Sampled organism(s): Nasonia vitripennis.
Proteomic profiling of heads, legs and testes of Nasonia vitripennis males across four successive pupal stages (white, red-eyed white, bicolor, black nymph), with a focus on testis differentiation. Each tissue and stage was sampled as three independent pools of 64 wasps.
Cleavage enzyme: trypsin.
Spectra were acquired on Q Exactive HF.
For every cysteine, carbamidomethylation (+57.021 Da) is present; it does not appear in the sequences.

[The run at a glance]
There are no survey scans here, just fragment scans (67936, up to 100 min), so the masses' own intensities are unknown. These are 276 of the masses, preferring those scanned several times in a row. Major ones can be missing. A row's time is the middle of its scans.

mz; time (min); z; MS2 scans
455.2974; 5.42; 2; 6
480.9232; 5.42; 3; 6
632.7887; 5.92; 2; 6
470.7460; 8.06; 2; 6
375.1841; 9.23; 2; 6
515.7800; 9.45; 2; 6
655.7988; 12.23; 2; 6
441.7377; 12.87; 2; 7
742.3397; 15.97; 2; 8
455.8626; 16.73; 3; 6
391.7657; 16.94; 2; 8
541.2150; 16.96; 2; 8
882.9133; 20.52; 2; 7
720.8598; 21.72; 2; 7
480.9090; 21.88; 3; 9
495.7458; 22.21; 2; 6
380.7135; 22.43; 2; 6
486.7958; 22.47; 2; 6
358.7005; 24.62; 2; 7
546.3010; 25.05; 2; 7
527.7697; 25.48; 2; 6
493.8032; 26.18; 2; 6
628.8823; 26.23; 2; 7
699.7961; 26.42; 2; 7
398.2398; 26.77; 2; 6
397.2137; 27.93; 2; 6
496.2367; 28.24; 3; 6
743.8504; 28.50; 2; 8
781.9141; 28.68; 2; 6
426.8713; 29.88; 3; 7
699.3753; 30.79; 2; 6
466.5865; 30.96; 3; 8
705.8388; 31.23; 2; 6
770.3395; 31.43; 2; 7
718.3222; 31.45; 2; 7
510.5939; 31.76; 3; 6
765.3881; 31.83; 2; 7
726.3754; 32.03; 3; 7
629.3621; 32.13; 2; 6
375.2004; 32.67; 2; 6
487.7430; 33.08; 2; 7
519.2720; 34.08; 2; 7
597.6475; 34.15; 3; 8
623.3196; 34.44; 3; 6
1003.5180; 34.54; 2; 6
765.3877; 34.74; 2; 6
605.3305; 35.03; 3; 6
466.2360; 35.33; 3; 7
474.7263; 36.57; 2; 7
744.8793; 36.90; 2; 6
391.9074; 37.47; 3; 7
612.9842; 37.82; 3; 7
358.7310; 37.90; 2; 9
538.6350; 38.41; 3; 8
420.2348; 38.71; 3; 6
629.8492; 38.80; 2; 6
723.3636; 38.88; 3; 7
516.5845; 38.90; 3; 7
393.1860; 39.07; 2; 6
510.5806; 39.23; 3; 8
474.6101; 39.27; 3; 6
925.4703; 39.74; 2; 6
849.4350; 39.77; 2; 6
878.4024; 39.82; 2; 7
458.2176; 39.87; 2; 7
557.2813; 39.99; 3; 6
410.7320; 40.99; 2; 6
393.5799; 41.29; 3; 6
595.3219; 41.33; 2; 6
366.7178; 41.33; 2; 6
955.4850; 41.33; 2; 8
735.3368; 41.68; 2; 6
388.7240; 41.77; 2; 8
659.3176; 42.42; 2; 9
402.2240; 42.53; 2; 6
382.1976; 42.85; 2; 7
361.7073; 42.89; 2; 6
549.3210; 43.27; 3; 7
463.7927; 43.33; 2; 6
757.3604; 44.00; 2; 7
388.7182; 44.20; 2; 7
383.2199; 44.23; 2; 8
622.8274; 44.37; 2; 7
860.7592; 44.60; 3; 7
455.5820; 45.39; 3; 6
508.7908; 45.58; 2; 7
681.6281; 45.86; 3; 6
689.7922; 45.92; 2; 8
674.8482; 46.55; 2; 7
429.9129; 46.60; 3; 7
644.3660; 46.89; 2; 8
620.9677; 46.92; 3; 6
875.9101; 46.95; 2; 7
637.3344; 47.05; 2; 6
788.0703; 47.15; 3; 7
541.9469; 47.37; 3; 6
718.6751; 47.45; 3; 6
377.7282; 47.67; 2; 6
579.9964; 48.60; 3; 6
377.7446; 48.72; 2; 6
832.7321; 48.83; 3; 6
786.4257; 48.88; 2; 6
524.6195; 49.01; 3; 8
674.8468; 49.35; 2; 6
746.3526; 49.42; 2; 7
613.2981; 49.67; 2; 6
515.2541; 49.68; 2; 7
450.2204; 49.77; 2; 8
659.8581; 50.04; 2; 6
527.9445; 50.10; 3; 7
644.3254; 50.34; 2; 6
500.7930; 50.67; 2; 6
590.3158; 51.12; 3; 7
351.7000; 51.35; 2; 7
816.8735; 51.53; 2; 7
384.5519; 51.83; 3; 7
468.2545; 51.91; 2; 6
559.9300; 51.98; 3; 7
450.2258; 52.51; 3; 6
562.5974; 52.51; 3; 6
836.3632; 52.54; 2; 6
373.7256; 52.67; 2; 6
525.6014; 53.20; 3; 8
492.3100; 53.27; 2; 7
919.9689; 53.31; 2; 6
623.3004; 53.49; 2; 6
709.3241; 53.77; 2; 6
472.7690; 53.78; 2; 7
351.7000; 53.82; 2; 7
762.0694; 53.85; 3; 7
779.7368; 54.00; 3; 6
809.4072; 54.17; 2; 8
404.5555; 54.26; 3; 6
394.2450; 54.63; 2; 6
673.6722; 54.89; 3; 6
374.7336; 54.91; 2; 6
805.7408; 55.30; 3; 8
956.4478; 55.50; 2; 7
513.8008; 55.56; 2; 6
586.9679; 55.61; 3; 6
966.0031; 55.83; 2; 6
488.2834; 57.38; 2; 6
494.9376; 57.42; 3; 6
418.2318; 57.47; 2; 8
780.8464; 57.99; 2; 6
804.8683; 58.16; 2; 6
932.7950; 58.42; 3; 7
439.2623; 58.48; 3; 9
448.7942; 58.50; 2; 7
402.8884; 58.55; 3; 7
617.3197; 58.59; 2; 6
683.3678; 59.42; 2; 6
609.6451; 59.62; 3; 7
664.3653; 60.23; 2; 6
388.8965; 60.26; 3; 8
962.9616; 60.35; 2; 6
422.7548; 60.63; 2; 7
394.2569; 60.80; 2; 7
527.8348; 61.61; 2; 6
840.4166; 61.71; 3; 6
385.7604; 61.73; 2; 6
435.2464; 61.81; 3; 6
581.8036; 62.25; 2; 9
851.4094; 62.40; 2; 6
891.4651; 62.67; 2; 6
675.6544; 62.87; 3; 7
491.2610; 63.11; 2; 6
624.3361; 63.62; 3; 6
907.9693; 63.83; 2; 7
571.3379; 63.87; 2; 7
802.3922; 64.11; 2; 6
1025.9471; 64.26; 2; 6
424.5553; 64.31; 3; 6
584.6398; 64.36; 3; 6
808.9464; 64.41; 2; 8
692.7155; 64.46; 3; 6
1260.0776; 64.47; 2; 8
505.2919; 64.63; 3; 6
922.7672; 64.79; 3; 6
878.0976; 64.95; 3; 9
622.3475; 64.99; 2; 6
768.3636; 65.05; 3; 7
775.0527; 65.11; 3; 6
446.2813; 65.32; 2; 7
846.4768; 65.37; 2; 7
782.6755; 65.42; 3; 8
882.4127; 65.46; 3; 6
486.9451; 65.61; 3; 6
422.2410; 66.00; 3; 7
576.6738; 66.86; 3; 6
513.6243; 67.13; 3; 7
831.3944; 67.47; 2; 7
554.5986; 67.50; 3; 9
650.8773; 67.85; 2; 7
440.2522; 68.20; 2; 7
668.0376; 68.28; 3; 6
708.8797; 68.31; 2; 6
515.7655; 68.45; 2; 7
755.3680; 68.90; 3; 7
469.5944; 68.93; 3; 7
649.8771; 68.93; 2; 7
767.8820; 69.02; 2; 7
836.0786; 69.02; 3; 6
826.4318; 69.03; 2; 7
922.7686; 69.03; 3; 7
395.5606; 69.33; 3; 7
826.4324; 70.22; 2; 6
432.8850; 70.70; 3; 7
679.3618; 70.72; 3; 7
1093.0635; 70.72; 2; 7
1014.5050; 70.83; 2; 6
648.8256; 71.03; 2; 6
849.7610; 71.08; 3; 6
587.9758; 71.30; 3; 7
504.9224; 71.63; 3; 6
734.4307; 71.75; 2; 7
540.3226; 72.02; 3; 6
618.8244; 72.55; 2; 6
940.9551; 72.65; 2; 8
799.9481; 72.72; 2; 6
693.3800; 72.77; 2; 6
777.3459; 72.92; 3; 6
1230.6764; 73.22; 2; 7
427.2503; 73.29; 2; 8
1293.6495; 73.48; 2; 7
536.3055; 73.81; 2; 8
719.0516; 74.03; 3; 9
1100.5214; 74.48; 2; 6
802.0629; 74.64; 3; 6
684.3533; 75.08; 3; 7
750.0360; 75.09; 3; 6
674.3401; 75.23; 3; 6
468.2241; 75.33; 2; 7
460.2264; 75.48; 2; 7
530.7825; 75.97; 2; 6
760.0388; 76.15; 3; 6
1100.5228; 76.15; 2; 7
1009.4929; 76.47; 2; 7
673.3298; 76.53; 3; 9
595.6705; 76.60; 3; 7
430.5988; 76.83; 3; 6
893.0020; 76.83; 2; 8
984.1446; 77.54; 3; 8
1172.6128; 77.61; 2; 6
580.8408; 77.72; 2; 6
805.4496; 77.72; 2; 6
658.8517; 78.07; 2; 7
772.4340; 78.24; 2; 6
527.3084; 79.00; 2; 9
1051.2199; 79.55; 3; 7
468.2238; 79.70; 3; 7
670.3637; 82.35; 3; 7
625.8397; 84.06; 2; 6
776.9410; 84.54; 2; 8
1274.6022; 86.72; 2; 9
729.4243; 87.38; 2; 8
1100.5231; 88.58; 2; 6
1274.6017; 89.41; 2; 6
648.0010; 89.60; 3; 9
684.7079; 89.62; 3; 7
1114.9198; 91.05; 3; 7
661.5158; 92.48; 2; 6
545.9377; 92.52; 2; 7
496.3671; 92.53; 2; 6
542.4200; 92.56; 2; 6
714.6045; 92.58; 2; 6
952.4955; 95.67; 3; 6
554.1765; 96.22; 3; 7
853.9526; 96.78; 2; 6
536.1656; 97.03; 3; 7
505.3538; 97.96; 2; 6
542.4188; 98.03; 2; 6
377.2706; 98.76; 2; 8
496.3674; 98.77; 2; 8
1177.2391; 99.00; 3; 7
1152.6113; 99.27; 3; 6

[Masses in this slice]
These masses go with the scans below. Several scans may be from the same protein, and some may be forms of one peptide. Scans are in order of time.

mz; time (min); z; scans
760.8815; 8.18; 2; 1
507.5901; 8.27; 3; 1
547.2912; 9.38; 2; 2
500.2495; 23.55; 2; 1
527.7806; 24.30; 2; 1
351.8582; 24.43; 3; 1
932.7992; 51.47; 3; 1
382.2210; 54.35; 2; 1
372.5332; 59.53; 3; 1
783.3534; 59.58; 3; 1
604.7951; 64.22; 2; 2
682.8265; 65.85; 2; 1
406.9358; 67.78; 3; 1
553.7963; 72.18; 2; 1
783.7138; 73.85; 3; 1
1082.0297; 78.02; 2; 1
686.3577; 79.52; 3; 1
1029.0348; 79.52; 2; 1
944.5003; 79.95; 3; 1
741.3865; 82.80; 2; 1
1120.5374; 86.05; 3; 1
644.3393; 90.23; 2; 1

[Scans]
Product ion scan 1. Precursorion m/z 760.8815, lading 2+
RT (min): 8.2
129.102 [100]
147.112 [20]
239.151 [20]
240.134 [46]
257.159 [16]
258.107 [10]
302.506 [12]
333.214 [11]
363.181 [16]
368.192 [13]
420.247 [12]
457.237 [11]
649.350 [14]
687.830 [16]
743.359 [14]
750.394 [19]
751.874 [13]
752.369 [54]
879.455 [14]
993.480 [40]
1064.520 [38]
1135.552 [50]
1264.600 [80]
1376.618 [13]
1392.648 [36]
Assignment: KQEAANETTQSSVK
Estimated confidence: 99%
Ion assignments: 129.10 y_1-H2O; 147.11 y_1; 239.15 b_2-H2O; 240.13 b_2-NH3; 257.16 b_2; 258.11 internal-QE; 333.21 y_3; 368.19 b_3-H2O; 420.25 y_4; 457.24 b_4; 649.35 y_6; 687.83 b_13++; 750.39 y_7; 751.87 p-H2O++; 752.37 p-NH3++; 879.46 y_8; 993.48 y_9; 1064.52 y_10; 1135.55 y_11; 1264.60 y_12; 1392.65 y_13

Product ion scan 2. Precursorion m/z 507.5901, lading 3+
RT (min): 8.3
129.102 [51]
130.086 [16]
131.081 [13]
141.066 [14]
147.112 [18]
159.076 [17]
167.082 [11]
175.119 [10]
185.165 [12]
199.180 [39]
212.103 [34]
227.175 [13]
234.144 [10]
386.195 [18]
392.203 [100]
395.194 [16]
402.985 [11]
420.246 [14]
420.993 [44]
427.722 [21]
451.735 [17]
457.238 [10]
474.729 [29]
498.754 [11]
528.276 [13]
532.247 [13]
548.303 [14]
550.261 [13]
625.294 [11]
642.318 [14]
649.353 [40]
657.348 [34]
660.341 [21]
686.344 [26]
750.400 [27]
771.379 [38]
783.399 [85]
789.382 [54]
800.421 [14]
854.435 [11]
The same neutral mass as scan 1, in a different charge state and at about the same time. The peaks in common include scan 1's b_4, y_1, y_4, y_6 and y_7.
Assignment: KQEAANETTQSSVK
Estimated confidence: 99%
Ion assignments: 129.10 y_1-H2O; 130.09 y_1-NH3; 147.11 y_1; 420.25 y_4; 457.24 b_4; 528.28 b_5; 548.30 y_5; 625.29 b_6-NH3; 642.32 b_6; 649.35 y_6; 750.40 y_7

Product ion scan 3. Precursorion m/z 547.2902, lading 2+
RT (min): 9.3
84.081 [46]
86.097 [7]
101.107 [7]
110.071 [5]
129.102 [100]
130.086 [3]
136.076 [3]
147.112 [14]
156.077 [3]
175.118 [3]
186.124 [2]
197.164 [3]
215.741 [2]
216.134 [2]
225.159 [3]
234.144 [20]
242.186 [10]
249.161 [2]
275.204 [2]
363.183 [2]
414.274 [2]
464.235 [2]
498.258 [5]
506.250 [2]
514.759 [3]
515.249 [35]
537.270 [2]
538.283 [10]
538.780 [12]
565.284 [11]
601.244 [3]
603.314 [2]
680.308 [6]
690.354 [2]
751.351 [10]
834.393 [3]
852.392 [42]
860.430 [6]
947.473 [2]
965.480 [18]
Assignment: KLTADTTESK
Estimated confidence: 99%
Ion assignments: 84.08 immonium K-NH3; 86.10 immonium L/I; 101.11 a_1; 129.10 y_1-H2O; 130.09 y_1-NH3; 147.11 y_1; 216.13 y_2-H2O; 225.16 b_2-NH3; 234.14 y_2; 242.19 b_2; 363.18 y_3; 414.27 b_4; 464.24 y_4; 538.28 p-H2O++; 538.78 p-NH3++; 565.28 y_5; 680.31 y_6; 751.35 y_7; 834.39 y_8-H2O; 852.39 y_8; 860.43 b_8; 947.47 b_9; 965.48 y_9

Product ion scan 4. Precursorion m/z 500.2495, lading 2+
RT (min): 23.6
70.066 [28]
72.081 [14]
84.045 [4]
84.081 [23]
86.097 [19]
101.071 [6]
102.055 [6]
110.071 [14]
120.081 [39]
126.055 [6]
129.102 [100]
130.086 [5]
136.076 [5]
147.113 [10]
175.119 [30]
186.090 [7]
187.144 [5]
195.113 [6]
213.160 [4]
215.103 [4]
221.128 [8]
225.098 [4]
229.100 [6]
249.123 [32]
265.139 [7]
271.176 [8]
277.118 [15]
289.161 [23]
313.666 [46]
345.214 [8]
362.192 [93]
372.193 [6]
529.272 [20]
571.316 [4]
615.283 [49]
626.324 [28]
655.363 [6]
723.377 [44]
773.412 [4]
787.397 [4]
Assignment: FEPPPQER
Estimated confidence: 95%
Ion assignments: 70.07 immonium P; 84.05 immonium E-H2O; 101.07 immonium Q; 102.06 immonium E; 120.08 immonium F; 175.12 y_1; 195.11 internal-PP; 249.12 a_2; 265.14 y_4++; 277.12 b_2; 313.67 y_5++; 362.19 y_6++; 529.27 y_4; 626.32 y_5; 723.38 y_6

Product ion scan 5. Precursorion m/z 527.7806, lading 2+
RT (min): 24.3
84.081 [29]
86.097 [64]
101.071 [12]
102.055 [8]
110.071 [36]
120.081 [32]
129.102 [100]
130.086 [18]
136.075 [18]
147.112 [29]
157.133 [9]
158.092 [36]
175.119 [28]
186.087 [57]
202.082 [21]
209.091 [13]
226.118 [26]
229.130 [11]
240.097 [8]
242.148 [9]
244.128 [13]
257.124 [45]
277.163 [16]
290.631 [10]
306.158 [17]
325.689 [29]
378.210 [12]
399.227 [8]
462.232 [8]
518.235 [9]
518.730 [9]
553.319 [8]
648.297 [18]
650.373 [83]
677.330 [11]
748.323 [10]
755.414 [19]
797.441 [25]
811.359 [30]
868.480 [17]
Assignment: NAAFPHQIR selected as M+1
Estimated confidence: 98%
Ion assignments: 86.10 immonium L/I; 101.07 immonium Q; 110.07 immonium H; 120.08 immonium F; 158.09 a_2; 175.12 y_1; 186.09 b_2; 229.13 a_3; 240.10 b_3-NH3; 242.15 internal-QI; 257.12 b_3; 277.16 y_4++; 325.69 y_5++; 399.23 y_6++; 553.32 y_4; 650.37 y_5; 797.44 y_6; 868.48 y_7

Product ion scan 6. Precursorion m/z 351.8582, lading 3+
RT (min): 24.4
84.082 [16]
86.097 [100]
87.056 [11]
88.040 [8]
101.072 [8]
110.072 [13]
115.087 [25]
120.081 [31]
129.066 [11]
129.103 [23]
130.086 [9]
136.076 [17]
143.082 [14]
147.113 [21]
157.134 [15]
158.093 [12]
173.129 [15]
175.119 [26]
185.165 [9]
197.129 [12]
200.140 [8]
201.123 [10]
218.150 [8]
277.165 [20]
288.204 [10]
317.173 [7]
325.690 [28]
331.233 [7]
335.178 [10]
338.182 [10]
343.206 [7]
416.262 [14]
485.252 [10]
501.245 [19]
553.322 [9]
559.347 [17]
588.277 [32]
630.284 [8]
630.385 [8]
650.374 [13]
Assignment: NAAFPHQIR
Estimated confidence: 99%
Ion assignments: 86.10 immonium L/I; 87.06 a_1; 101.07 immonium Q; 110.07 immonium H; 115.09 internal-AA-CO; 120.08 immonium F; 143.08 internal-AA; 158.09 a_2; 175.12 y_1; 277.17 y_4++; 288.20 y_2; 325.69 y_5++; 416.26 y_3; 501.25 b_5; 553.32 y_4; 650.37 y_5

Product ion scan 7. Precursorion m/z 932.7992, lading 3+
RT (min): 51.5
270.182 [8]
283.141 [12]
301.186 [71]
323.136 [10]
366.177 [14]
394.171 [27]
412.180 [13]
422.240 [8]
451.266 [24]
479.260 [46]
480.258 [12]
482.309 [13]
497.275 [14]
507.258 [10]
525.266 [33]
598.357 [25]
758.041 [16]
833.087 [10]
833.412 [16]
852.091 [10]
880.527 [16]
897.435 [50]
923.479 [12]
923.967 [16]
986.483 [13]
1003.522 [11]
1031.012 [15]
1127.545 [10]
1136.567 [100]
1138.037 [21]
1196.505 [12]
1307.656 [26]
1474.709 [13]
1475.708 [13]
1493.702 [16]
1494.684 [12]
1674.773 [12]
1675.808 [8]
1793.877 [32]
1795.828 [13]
Assignment: LEGPGAPGGPGIPGGPESEEAARDPTVPGK
Estimated confidence: 60%
Ion assignments: 283.14 internal-GPGA; 301.19 y_3; 366.18 internal-PGGPG; 422.24 internal-PGIPG; 479.26 internal-PGGPGI; 497.28 y_10-H2O++; 507.26 b_6-H2O; 525.27 b_6; 598.36 y_6; 833.41 b_10; 852.09 y_28+++; 897.44 y_18++; 1003.52 b_12; 1031.01 y_21++; 1127.55 y_24-H2O++; 1136.57 y_24++; 1793.88 y_18

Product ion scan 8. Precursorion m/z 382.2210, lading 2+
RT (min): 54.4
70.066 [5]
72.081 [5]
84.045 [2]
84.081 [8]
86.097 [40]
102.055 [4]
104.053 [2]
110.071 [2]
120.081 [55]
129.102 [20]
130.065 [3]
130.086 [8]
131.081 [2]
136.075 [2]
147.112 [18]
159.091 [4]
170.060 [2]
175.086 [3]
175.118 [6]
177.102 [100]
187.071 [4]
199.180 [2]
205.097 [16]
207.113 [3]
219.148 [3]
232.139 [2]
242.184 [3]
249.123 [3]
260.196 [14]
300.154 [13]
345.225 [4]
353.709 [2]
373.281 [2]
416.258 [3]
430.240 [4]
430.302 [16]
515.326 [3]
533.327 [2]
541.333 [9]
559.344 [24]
Assignment: GFEGLLK
Estimated confidence: 99%
Ion assignments: 84.05 immonium E-H2O; 84.08 immonium K-NH3; 86.10 immonium L/I; 102.06 immonium E; 120.08 immonium F; 129.10 y_1-H2O; 130.09 y_1-NH3; 147.11 y_1; 177.10 a_2; 187.07 internal-EG; 205.10 b_2; 242.18 y_2-H2O; 260.20 y_2; 300.15 internal-EGL; 353.71 y_6++; 373.28 y_3; 430.30 y_4; 541.33 y_5-H2O; 559.34 y_5

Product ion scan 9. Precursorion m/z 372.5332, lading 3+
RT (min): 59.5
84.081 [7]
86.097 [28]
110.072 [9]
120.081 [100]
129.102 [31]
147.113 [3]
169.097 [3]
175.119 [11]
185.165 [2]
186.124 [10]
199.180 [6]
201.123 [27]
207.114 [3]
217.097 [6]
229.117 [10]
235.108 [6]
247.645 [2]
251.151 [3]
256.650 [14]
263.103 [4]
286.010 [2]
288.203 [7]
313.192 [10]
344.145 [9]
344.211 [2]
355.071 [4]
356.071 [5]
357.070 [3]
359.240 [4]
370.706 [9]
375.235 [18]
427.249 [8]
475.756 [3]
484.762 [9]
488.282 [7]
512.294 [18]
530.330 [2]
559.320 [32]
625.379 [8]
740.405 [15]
Assignment: FDLDLHSIR
Estimated confidence: 99%
Ion assignments: 86.10 immonium L/I; 110.07 immonium H; 120.08 immonium F; 175.12 y_1; 201.12 internal-SI; 229.12 internal-DL; 235.11 a_2; 247.65 y_4-H2O++; 251.15 internal-LH; 256.65 y_4++; 263.10 b_2; 288.20 y_2; 313.19 y_5++; 344.15 internal-DLD; 370.71 y_6++; 375.24 y_3; 427.25 y_7++; 475.76 y_8-H2O++; 484.76 y_8++; 512.29 y_4; 625.38 y_5; 740.41 y_6

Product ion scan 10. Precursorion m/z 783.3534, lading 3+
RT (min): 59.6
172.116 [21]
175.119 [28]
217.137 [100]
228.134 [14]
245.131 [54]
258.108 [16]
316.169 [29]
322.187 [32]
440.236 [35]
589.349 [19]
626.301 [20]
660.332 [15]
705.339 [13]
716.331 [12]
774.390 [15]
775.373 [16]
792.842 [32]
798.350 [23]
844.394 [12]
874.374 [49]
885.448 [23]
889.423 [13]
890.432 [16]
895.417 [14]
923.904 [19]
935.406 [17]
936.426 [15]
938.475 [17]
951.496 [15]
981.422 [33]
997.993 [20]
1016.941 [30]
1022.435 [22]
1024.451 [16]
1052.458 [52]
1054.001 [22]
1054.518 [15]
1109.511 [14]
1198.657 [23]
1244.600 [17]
Assignment: MLAADVYSAFQESHGDADHQR
Estimated confidence: 99%
Ion assignments: 175.12 y_1; 217.14 a_2; 245.13 b_2; 258.11 internal-QE; 316.17 b_3; 440.24 y_3; 626.30 y_5; 792.84 y_14++; 798.35 y_7; 874.37 y_15++; 923.90 y_16++; 935.41 y_8; 981.42 y_17++; 1016.94 y_18++; 1022.44 y_9; 1052.46 y_19++

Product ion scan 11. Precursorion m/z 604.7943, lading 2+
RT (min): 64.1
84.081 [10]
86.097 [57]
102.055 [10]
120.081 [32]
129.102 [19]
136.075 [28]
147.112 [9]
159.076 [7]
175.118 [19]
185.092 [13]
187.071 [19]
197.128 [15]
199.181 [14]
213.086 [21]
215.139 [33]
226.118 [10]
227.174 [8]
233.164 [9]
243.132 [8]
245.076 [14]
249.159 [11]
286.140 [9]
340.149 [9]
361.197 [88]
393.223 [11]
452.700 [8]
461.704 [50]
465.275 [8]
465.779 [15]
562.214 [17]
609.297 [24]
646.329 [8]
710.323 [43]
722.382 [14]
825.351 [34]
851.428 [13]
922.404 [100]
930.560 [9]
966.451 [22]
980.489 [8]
Assignment: EIDELTDFAR
Estimated confidence: 99%
Ion assignments: 86.10 immonium L/I; 102.06 a_1; 120.08 immonium F; 175.12 y_1; 215.14 a_2; 243.13 b_2; 340.15 b_3-H2O; 393.22 y_3; 609.30 y_5; 722.38 y_6; 851.43 y_7; 966.45 y_8
Apparently also in the isolation window: ADVPDSFDWR/2 at m/z 604.27, with 187.07 b_2; 286.14 b_3; 361.20 y_2; 710.32 y_5; 825.35 y_6; 922.40 y_7

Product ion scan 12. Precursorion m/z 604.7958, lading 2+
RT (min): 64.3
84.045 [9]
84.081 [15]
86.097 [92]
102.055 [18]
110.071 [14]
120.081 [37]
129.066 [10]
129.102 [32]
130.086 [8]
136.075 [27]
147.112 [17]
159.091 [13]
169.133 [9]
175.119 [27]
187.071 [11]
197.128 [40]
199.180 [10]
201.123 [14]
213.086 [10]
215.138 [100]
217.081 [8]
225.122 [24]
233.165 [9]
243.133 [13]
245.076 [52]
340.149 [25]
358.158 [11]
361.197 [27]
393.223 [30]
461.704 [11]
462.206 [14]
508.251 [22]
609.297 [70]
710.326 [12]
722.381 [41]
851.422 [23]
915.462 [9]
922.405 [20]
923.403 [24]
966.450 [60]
The same precursor as scan 11 and at about the same time. Shared peaks include that scan's b_2, y_1, y_3, y_5, y_6, y_7 and y_8.
Assignment: EIDELTDFAR
Estimated confidence: 99%
Ion assignments: 84.05 immonium E-H2O; 86.10 immonium L/I; 102.06 a_1; 120.08 immonium F; 175.12 y_1; 215.14 a_2; 217.08 internal-TD; 225.12 b_2-H2O; 243.13 b_2; 245.08 internal-DE; 340.15 b_3-H2O; 358.16 b_3; 393.22 y_3; 508.25 y_4; 609.30 y_5; 722.38 y_6; 851.42 y_7; 966.45 y_8

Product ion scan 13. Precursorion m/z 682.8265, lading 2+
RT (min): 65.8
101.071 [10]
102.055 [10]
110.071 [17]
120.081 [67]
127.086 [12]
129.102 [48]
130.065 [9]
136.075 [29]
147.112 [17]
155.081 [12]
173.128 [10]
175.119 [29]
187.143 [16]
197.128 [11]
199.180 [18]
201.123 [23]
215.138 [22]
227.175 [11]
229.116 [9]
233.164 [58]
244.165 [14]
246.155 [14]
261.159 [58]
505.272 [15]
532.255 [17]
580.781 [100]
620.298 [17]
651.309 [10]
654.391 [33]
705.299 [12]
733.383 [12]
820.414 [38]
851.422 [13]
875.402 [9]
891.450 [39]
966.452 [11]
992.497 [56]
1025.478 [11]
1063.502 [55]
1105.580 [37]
Assignment: FGPPDSLEFEAR
Estimated confidence: 99%
Ion assignments: 102.06 immonium E; 120.08 immonium F; 175.12 y_1; 246.16 y_2; 532.26 y_9++; 580.78 y_10++; 651.31 y_5; 851.42 y_7; 966.45 y_8; 1063.50 y_9

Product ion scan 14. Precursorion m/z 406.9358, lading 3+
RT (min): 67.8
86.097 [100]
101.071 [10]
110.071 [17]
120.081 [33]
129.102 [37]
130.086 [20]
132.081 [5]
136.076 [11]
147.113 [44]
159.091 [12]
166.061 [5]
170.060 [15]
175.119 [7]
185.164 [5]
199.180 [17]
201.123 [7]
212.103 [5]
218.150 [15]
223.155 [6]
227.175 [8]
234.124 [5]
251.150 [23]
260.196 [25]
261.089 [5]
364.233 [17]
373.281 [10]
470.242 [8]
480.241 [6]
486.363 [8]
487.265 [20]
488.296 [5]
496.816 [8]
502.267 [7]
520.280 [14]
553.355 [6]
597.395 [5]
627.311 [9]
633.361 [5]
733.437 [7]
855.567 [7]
Assignment: LLHLQQLLLK
Estimated confidence: 99%
Ion assignments: 86.10 immonium L/I; 101.07 immonium Q; 110.07 immonium H; 129.10 y_1-H2O; 130.09 y_1-NH3; 147.11 y_1; 199.18 a_2; 223.16 internal-LH-CO; 227.18 b_2; 251.15 internal-LH; 260.20 y_2; 364.23 b_3; 373.28 y_3; 486.36 y_4; 488.30 y_8-NH3++; 496.82 y_8++; 553.36 y_9++; 597.40 y_5-NH3; 733.44 b_6; 855.57 y_7

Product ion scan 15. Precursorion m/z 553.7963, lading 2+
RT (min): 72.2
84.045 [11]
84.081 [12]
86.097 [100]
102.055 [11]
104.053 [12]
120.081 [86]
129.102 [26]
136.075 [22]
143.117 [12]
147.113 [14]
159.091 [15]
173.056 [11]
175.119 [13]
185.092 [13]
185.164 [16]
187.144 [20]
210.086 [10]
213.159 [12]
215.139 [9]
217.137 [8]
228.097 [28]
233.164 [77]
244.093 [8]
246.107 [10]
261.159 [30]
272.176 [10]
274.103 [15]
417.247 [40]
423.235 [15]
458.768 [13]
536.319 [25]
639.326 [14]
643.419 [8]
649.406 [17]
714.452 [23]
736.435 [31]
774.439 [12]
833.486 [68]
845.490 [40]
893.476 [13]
Assignment: DGTPSLLTFR
Estimated confidence: 99%
Ion assignments: 86.10 immonium L/I; 120.08 immonium F; 173.06 b_2; 175.12 y_1; 185.09 internal-PS; 187.14 internal-LT-CO; 215.14 internal-LT; 246.11 a_3; 274.10 b_3; 417.25 y_7++; 423.24 y_3; 458.77 y_8-H2O++; 536.32 y_4; 649.41 y_5; 736.44 y_6; 833.49 y_7

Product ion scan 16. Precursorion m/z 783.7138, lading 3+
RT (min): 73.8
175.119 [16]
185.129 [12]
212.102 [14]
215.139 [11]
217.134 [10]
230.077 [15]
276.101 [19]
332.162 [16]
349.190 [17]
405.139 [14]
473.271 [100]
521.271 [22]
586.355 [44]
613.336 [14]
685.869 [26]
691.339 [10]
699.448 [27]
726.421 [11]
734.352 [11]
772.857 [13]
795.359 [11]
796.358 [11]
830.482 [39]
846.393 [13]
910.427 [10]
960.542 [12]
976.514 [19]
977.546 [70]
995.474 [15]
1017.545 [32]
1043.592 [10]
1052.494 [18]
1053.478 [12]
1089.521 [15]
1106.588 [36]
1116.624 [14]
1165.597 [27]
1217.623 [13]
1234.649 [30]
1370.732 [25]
Assignment: DGGYN[Deamidated]NNNKPPSLSDQLLAAMK selected as M+1
Estimated confidence: 15%
Other possibilities: DGGYNNN[Deamidated]NKPPSLSDQLLAAMK selected as M+1, 15%; DGGYNN[Deamidated]NNKPPSLSDQLLAAMK selected as M+1, 15%; DGGYNNNN[Deamidated]KPPSLSDQLLAAMK selected as M+1, 10%
Ion assignments, taking the likeliest candidate: 230.08 b_3; 332.16 y_3-NH3; 349.19 y_3; 685.87 y_13++; 976.51 y_9; 1370.73 y_13

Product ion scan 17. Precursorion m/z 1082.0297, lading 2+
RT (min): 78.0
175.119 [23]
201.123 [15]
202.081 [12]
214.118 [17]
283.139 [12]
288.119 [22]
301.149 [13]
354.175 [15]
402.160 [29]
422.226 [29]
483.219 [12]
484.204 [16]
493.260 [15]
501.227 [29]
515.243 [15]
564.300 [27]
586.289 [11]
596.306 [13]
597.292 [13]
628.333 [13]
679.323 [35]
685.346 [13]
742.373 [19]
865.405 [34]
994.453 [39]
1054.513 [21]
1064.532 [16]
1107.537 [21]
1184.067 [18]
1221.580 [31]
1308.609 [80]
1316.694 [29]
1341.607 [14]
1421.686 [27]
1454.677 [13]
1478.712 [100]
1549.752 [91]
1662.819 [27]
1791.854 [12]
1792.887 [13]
Assignment: VNSAEIAGLSNIEWDAASTSK
Estimated confidence: 99%
Ion assignments: 201.12 internal-LS; 202.08 internal-NS; 214.12 b_2; 283.14 b_3-H2O; 288.12 internal-SAE; 301.15 b_3; 354.18 b_4-H2O; 402.16 internal-NSAE; 422.23 y_4; 483.22 b_5-H2O; 484.20 b_5-NH3; 493.26 y_5; 501.23 b_5; 564.30 y_6; 596.31 b_6-H2O; 597.29 b_6-NH3; 679.32 y_7; 685.35 b_7; 742.37 b_8; 865.41 y_8; 994.45 y_9; 1107.54 y_10; 1221.58 y_11; 1308.61 y_12; 1421.69 y_13; 1478.71 y_14; 1549.75 y_15; 1662.82 y_16; 1791.85 y_17

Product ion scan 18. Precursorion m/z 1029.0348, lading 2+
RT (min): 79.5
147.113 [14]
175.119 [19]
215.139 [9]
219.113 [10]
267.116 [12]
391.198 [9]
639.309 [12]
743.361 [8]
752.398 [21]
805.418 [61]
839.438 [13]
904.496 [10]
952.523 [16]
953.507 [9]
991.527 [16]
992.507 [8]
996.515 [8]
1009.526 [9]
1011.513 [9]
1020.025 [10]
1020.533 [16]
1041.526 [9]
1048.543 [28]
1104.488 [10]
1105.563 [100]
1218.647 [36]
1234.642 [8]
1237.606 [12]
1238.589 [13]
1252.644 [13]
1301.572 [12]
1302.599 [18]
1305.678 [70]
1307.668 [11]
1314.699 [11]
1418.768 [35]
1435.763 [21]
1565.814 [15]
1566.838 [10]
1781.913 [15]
Assignment: FKDTFLSLGGSVPASEVFR
Estimated confidence: 99%
Ion assignments: 175.12 y_1; 391.20 b_3; 639.31 b_5; 752.40 b_6; 805.42 y_7; 839.44 b_7; 904.50 y_8; 952.52 b_8; 991.53 y_9; 992.51 b_9-NH3; 1009.53 b_9; 1020.03 p-H2O++; 1020.53 p-NH3++; 1048.54 y_10; 1105.56 y_11; 1218.65 y_12; 1234.64 b_12-H2O; 1252.64 b_12; 1305.68 y_13; 1418.77 y_14; 1565.81 y_15; 1781.91 y_17

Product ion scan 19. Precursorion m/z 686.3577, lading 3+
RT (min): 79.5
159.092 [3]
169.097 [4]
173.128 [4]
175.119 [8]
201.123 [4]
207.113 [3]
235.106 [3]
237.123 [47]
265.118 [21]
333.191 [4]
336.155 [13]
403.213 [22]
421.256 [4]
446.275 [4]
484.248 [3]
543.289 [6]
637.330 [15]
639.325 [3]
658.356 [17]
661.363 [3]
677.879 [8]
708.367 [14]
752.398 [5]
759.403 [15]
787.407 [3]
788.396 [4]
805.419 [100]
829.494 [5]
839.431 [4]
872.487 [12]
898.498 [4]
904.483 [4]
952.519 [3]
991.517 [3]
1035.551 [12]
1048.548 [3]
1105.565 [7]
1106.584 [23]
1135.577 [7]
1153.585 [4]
Same neutral mass as scan 18, at another charge and at about the same time. The peaks in common include scan 18's b_7, b_8, y_1, y_7, y_8, y_9, y_10 and y_11.
Assignment: FKDTFLSLGGSVPASEVFR
Estimated confidence: 90%
Ion assignments: 169.10 internal-PA; 173.13 internal-LS-CO; 175.12 y_1; 201.12 internal-LS; 403.21 y_7++; 421.26 y_3; 637.33 y_5; 708.37 y_6; 752.40 b_6; 787.41 y_7-H2O; 788.40 y_7-NH3; 805.42 y_7; 839.43 b_7; 904.48 y_8; 952.52 b_8; 991.52 y_9; 1048.55 y_10; 1105.57 y_11; 1135.58 b_11-H2O; 1153.59 b_11
Apparently also in the isolation window: TYAYLTPDLWK/2 at m/z 685.85, with 265.12 b_2; 333.19 y_2; 336.16 b_3; 446.28 y_3; 658.36 y_5; 759.40 y_6; 872.49 y_7; 1035.55 y_8; 1106.58 y_9

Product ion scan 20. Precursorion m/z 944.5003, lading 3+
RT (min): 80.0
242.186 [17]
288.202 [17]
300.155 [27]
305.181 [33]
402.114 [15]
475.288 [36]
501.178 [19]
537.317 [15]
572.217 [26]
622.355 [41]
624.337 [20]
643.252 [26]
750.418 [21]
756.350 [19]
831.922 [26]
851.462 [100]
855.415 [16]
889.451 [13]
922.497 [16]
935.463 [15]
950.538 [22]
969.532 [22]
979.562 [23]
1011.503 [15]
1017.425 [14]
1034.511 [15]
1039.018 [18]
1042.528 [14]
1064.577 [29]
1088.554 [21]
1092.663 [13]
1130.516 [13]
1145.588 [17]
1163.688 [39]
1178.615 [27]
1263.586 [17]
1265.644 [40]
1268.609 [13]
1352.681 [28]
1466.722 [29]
Assignment: no peptide assigned

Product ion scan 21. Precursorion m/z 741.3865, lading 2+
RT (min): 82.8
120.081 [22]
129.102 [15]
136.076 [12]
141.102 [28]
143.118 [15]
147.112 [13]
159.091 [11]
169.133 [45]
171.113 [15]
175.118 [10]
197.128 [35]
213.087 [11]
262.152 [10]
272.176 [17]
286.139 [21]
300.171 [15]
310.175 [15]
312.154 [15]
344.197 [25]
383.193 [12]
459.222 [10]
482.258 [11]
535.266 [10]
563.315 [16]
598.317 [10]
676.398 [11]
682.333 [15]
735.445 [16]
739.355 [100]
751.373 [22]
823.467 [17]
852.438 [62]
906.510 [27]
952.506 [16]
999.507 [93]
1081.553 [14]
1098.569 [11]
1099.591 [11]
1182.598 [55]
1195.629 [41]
Assignment: IWTEEFLSTISR
Estimated confidence: 99%
Ion assignments: 120.08 immonium F; 159.09 immonium W; 175.12 y_1; 262.15 y_2; 272.18 a_2; 300.17 b_2; 563.32 y_5; 676.40 y_6; 823.47 y_7; 952.51 y_8; 1081.55 y_9; 1182.60 y_10
Apparently also in the isolation window: VADPVFLGFCISR/2 at m/z 740.88, with 171.11 b_2; 286.14 b_3; 383.19 b_4; 482.26 b_5; 535.27 y_4; 682.33 y_5; 739.36 y_6; 852.44 y_7; 999.51 y_8; 1098.57 y_9; 1195.63 y_10

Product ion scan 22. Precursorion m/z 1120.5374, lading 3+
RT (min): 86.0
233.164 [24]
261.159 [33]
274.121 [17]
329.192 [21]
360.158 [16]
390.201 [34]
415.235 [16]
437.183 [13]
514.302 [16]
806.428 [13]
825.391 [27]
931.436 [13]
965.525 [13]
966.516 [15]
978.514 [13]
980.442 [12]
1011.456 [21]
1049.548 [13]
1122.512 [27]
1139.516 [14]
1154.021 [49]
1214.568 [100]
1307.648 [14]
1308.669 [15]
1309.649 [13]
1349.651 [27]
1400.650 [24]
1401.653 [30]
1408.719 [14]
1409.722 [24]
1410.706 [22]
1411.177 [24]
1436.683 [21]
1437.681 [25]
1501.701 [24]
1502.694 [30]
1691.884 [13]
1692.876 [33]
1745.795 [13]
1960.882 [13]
Assignment: LFEFPIGFVPSYPFEEDVKEGTNYM[Oxidation]QTR selected as M+3
Estimated confidence: 60%
Ion assignments: 233.16 a_2; 261.16 b_2; 390.20 b_3; 415.24 internal-FPIG; 514.30 internal-PIGFV; 980.44 y_16++; 1154.02 y_19++; 1214.57 b_21++; 1401.65 y_24-H2O++

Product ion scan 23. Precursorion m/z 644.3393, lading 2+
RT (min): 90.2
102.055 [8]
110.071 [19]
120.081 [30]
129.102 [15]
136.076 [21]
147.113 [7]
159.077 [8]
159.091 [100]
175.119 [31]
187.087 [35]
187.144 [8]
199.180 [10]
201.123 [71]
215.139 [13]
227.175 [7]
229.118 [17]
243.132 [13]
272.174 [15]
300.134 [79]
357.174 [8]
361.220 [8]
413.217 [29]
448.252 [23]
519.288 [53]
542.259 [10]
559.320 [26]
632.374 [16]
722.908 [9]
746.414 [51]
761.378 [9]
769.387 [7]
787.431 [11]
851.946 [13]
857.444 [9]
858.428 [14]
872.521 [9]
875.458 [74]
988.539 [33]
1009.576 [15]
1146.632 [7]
Assignment: [Acetyl]-AWLENIASSVR
Estimated confidence: 99%
Ion assignments: 102.06 immonium E; 159.08 internal-AS; 159.09 immonium W; 175.12 y_1; 215.14 internal-LE-CO; 243.13 internal-LE; 300.13 b_2; 357.17 internal-LEN; 361.22 y_3; 413.22 b_3; 448.25 y_4; 519.29 y_5; 542.26 b_4; 632.37 y_6; 746.41 y_7; 769.39 b_6; 857.44 y_8-H2O; 858.43 y_8-NH3; 875.46 y_8; 988.54 y_9

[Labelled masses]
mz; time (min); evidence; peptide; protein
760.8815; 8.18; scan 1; KQEAANETTQSSVK; Splicing factor, arginine/serine-rich 15 (A0A7M7HAE2)
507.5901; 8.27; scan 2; KQEAANETTQSSVK; Splicing factor, arginine/serine-rich 15 (A0A7M7HAE2)
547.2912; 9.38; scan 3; KLTADTTESK; inositol-polyphosphate 5-phosphatase (A0A7M7R1J6)
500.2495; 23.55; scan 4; FEPPPQER; Splicing factor, arginine/serine-rich 15 (A0A7M7HAE2)
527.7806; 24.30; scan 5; NAAFPHQIR selected as M+1; oligopeptidase A (A0A7M7G3R9)
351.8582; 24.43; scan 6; NAAFPHQIR; oligopeptidase A (A0A7M7G3R9)
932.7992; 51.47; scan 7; LEGPGAPGGPGIPGGPESEEAARDPTVPGK (uncertain); Splicing factor, arginine/serine-rich 15 (A0A7M7HAE2), if the peptide is right
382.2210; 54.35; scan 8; GFEGLLK; oligopeptidase A (A0A7M7G3R9)
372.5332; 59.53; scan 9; FDLDLHSIR; oligopeptidase A (A0A7M7G3R9)
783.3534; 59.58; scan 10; MLAADVYSAFQESHGDADHQR; oligopeptidase A (A0A7M7G3R9)
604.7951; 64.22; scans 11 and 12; EIDELTDFAR; oligopeptidase A (A0A7M7G3R9)
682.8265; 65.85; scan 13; FGPPDSLEFEAR; Splicing factor, arginine/serine-rich 15 (A0A7M7HAE2)
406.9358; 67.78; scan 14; LLHLQQLLLK; a variant or close relative of Splicing factor, arginine/serine-rich 15 (A0A7M7HAE2)
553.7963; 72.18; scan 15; DGTPSLLTFR; oligopeptidase A (A0A7M7G3R9)
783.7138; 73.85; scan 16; DGGYN[Deamidated]NNNKPPSLSDQLLAAMK selected as M+1 (only a guess); Splicing factor, arginine/serine-rich 15 (A0A7M7HAE2), if the peptide is right
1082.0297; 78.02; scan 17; VNSAEIAGLSNIEWDAASTSK; oligopeptidase A (A0A7M7G3R9)
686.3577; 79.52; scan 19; FKDTFLSLGGSVPASEVFR; oligopeptidase A (A0A7M7G3R9)
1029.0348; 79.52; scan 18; FKDTFLSLGGSVPASEVFR; oligopeptidase A (A0A7M7G3R9)
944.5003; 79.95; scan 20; unknown; -
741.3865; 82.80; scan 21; IWTEEFLSTISR; inositol-polyphosphate 5-phosphatase (A0A7M7R1J6)
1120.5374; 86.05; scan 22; LFEFPIGFVPSYPFEEDVKEGTNYM[Oxidation]QTR selected as M+3 (uncertain); inositol-polyphosphate 5-phosphatase (A0A7M7R1J6), if the peptide is right
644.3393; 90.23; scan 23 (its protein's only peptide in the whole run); [Acetyl]-AWLENIASSVR; phospholipase A2 (A0A7M7Q5W5) (rests on one peptide)

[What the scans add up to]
- Scans 1, 2, 4, 13 and 14: 4 peptides of Splicing factor, arginine/serine-rich 15 (A0A7M7HAE2) or of its close relatives. Scans 7 and 16 may belong here too.
- Scans 3 and 21: 2 peptides of inositol-polyphosphate 5-phosphatase (100117462, A0A7M7R1J6). These scans cover residues 28-39 and 241-250 of its 461 residues. Scan 22 may belong here too.
- Scans 5, 6, 8, 9, 10, 11, 12, 15, 17, 18 and 19: 8 peptides of oligopeptidase A (A0A7M7G3R9). These scans cover residues 344-362, 365-371, 500-509, 529-549, 604-612, 661-681 and 687-705 of its 724 residues.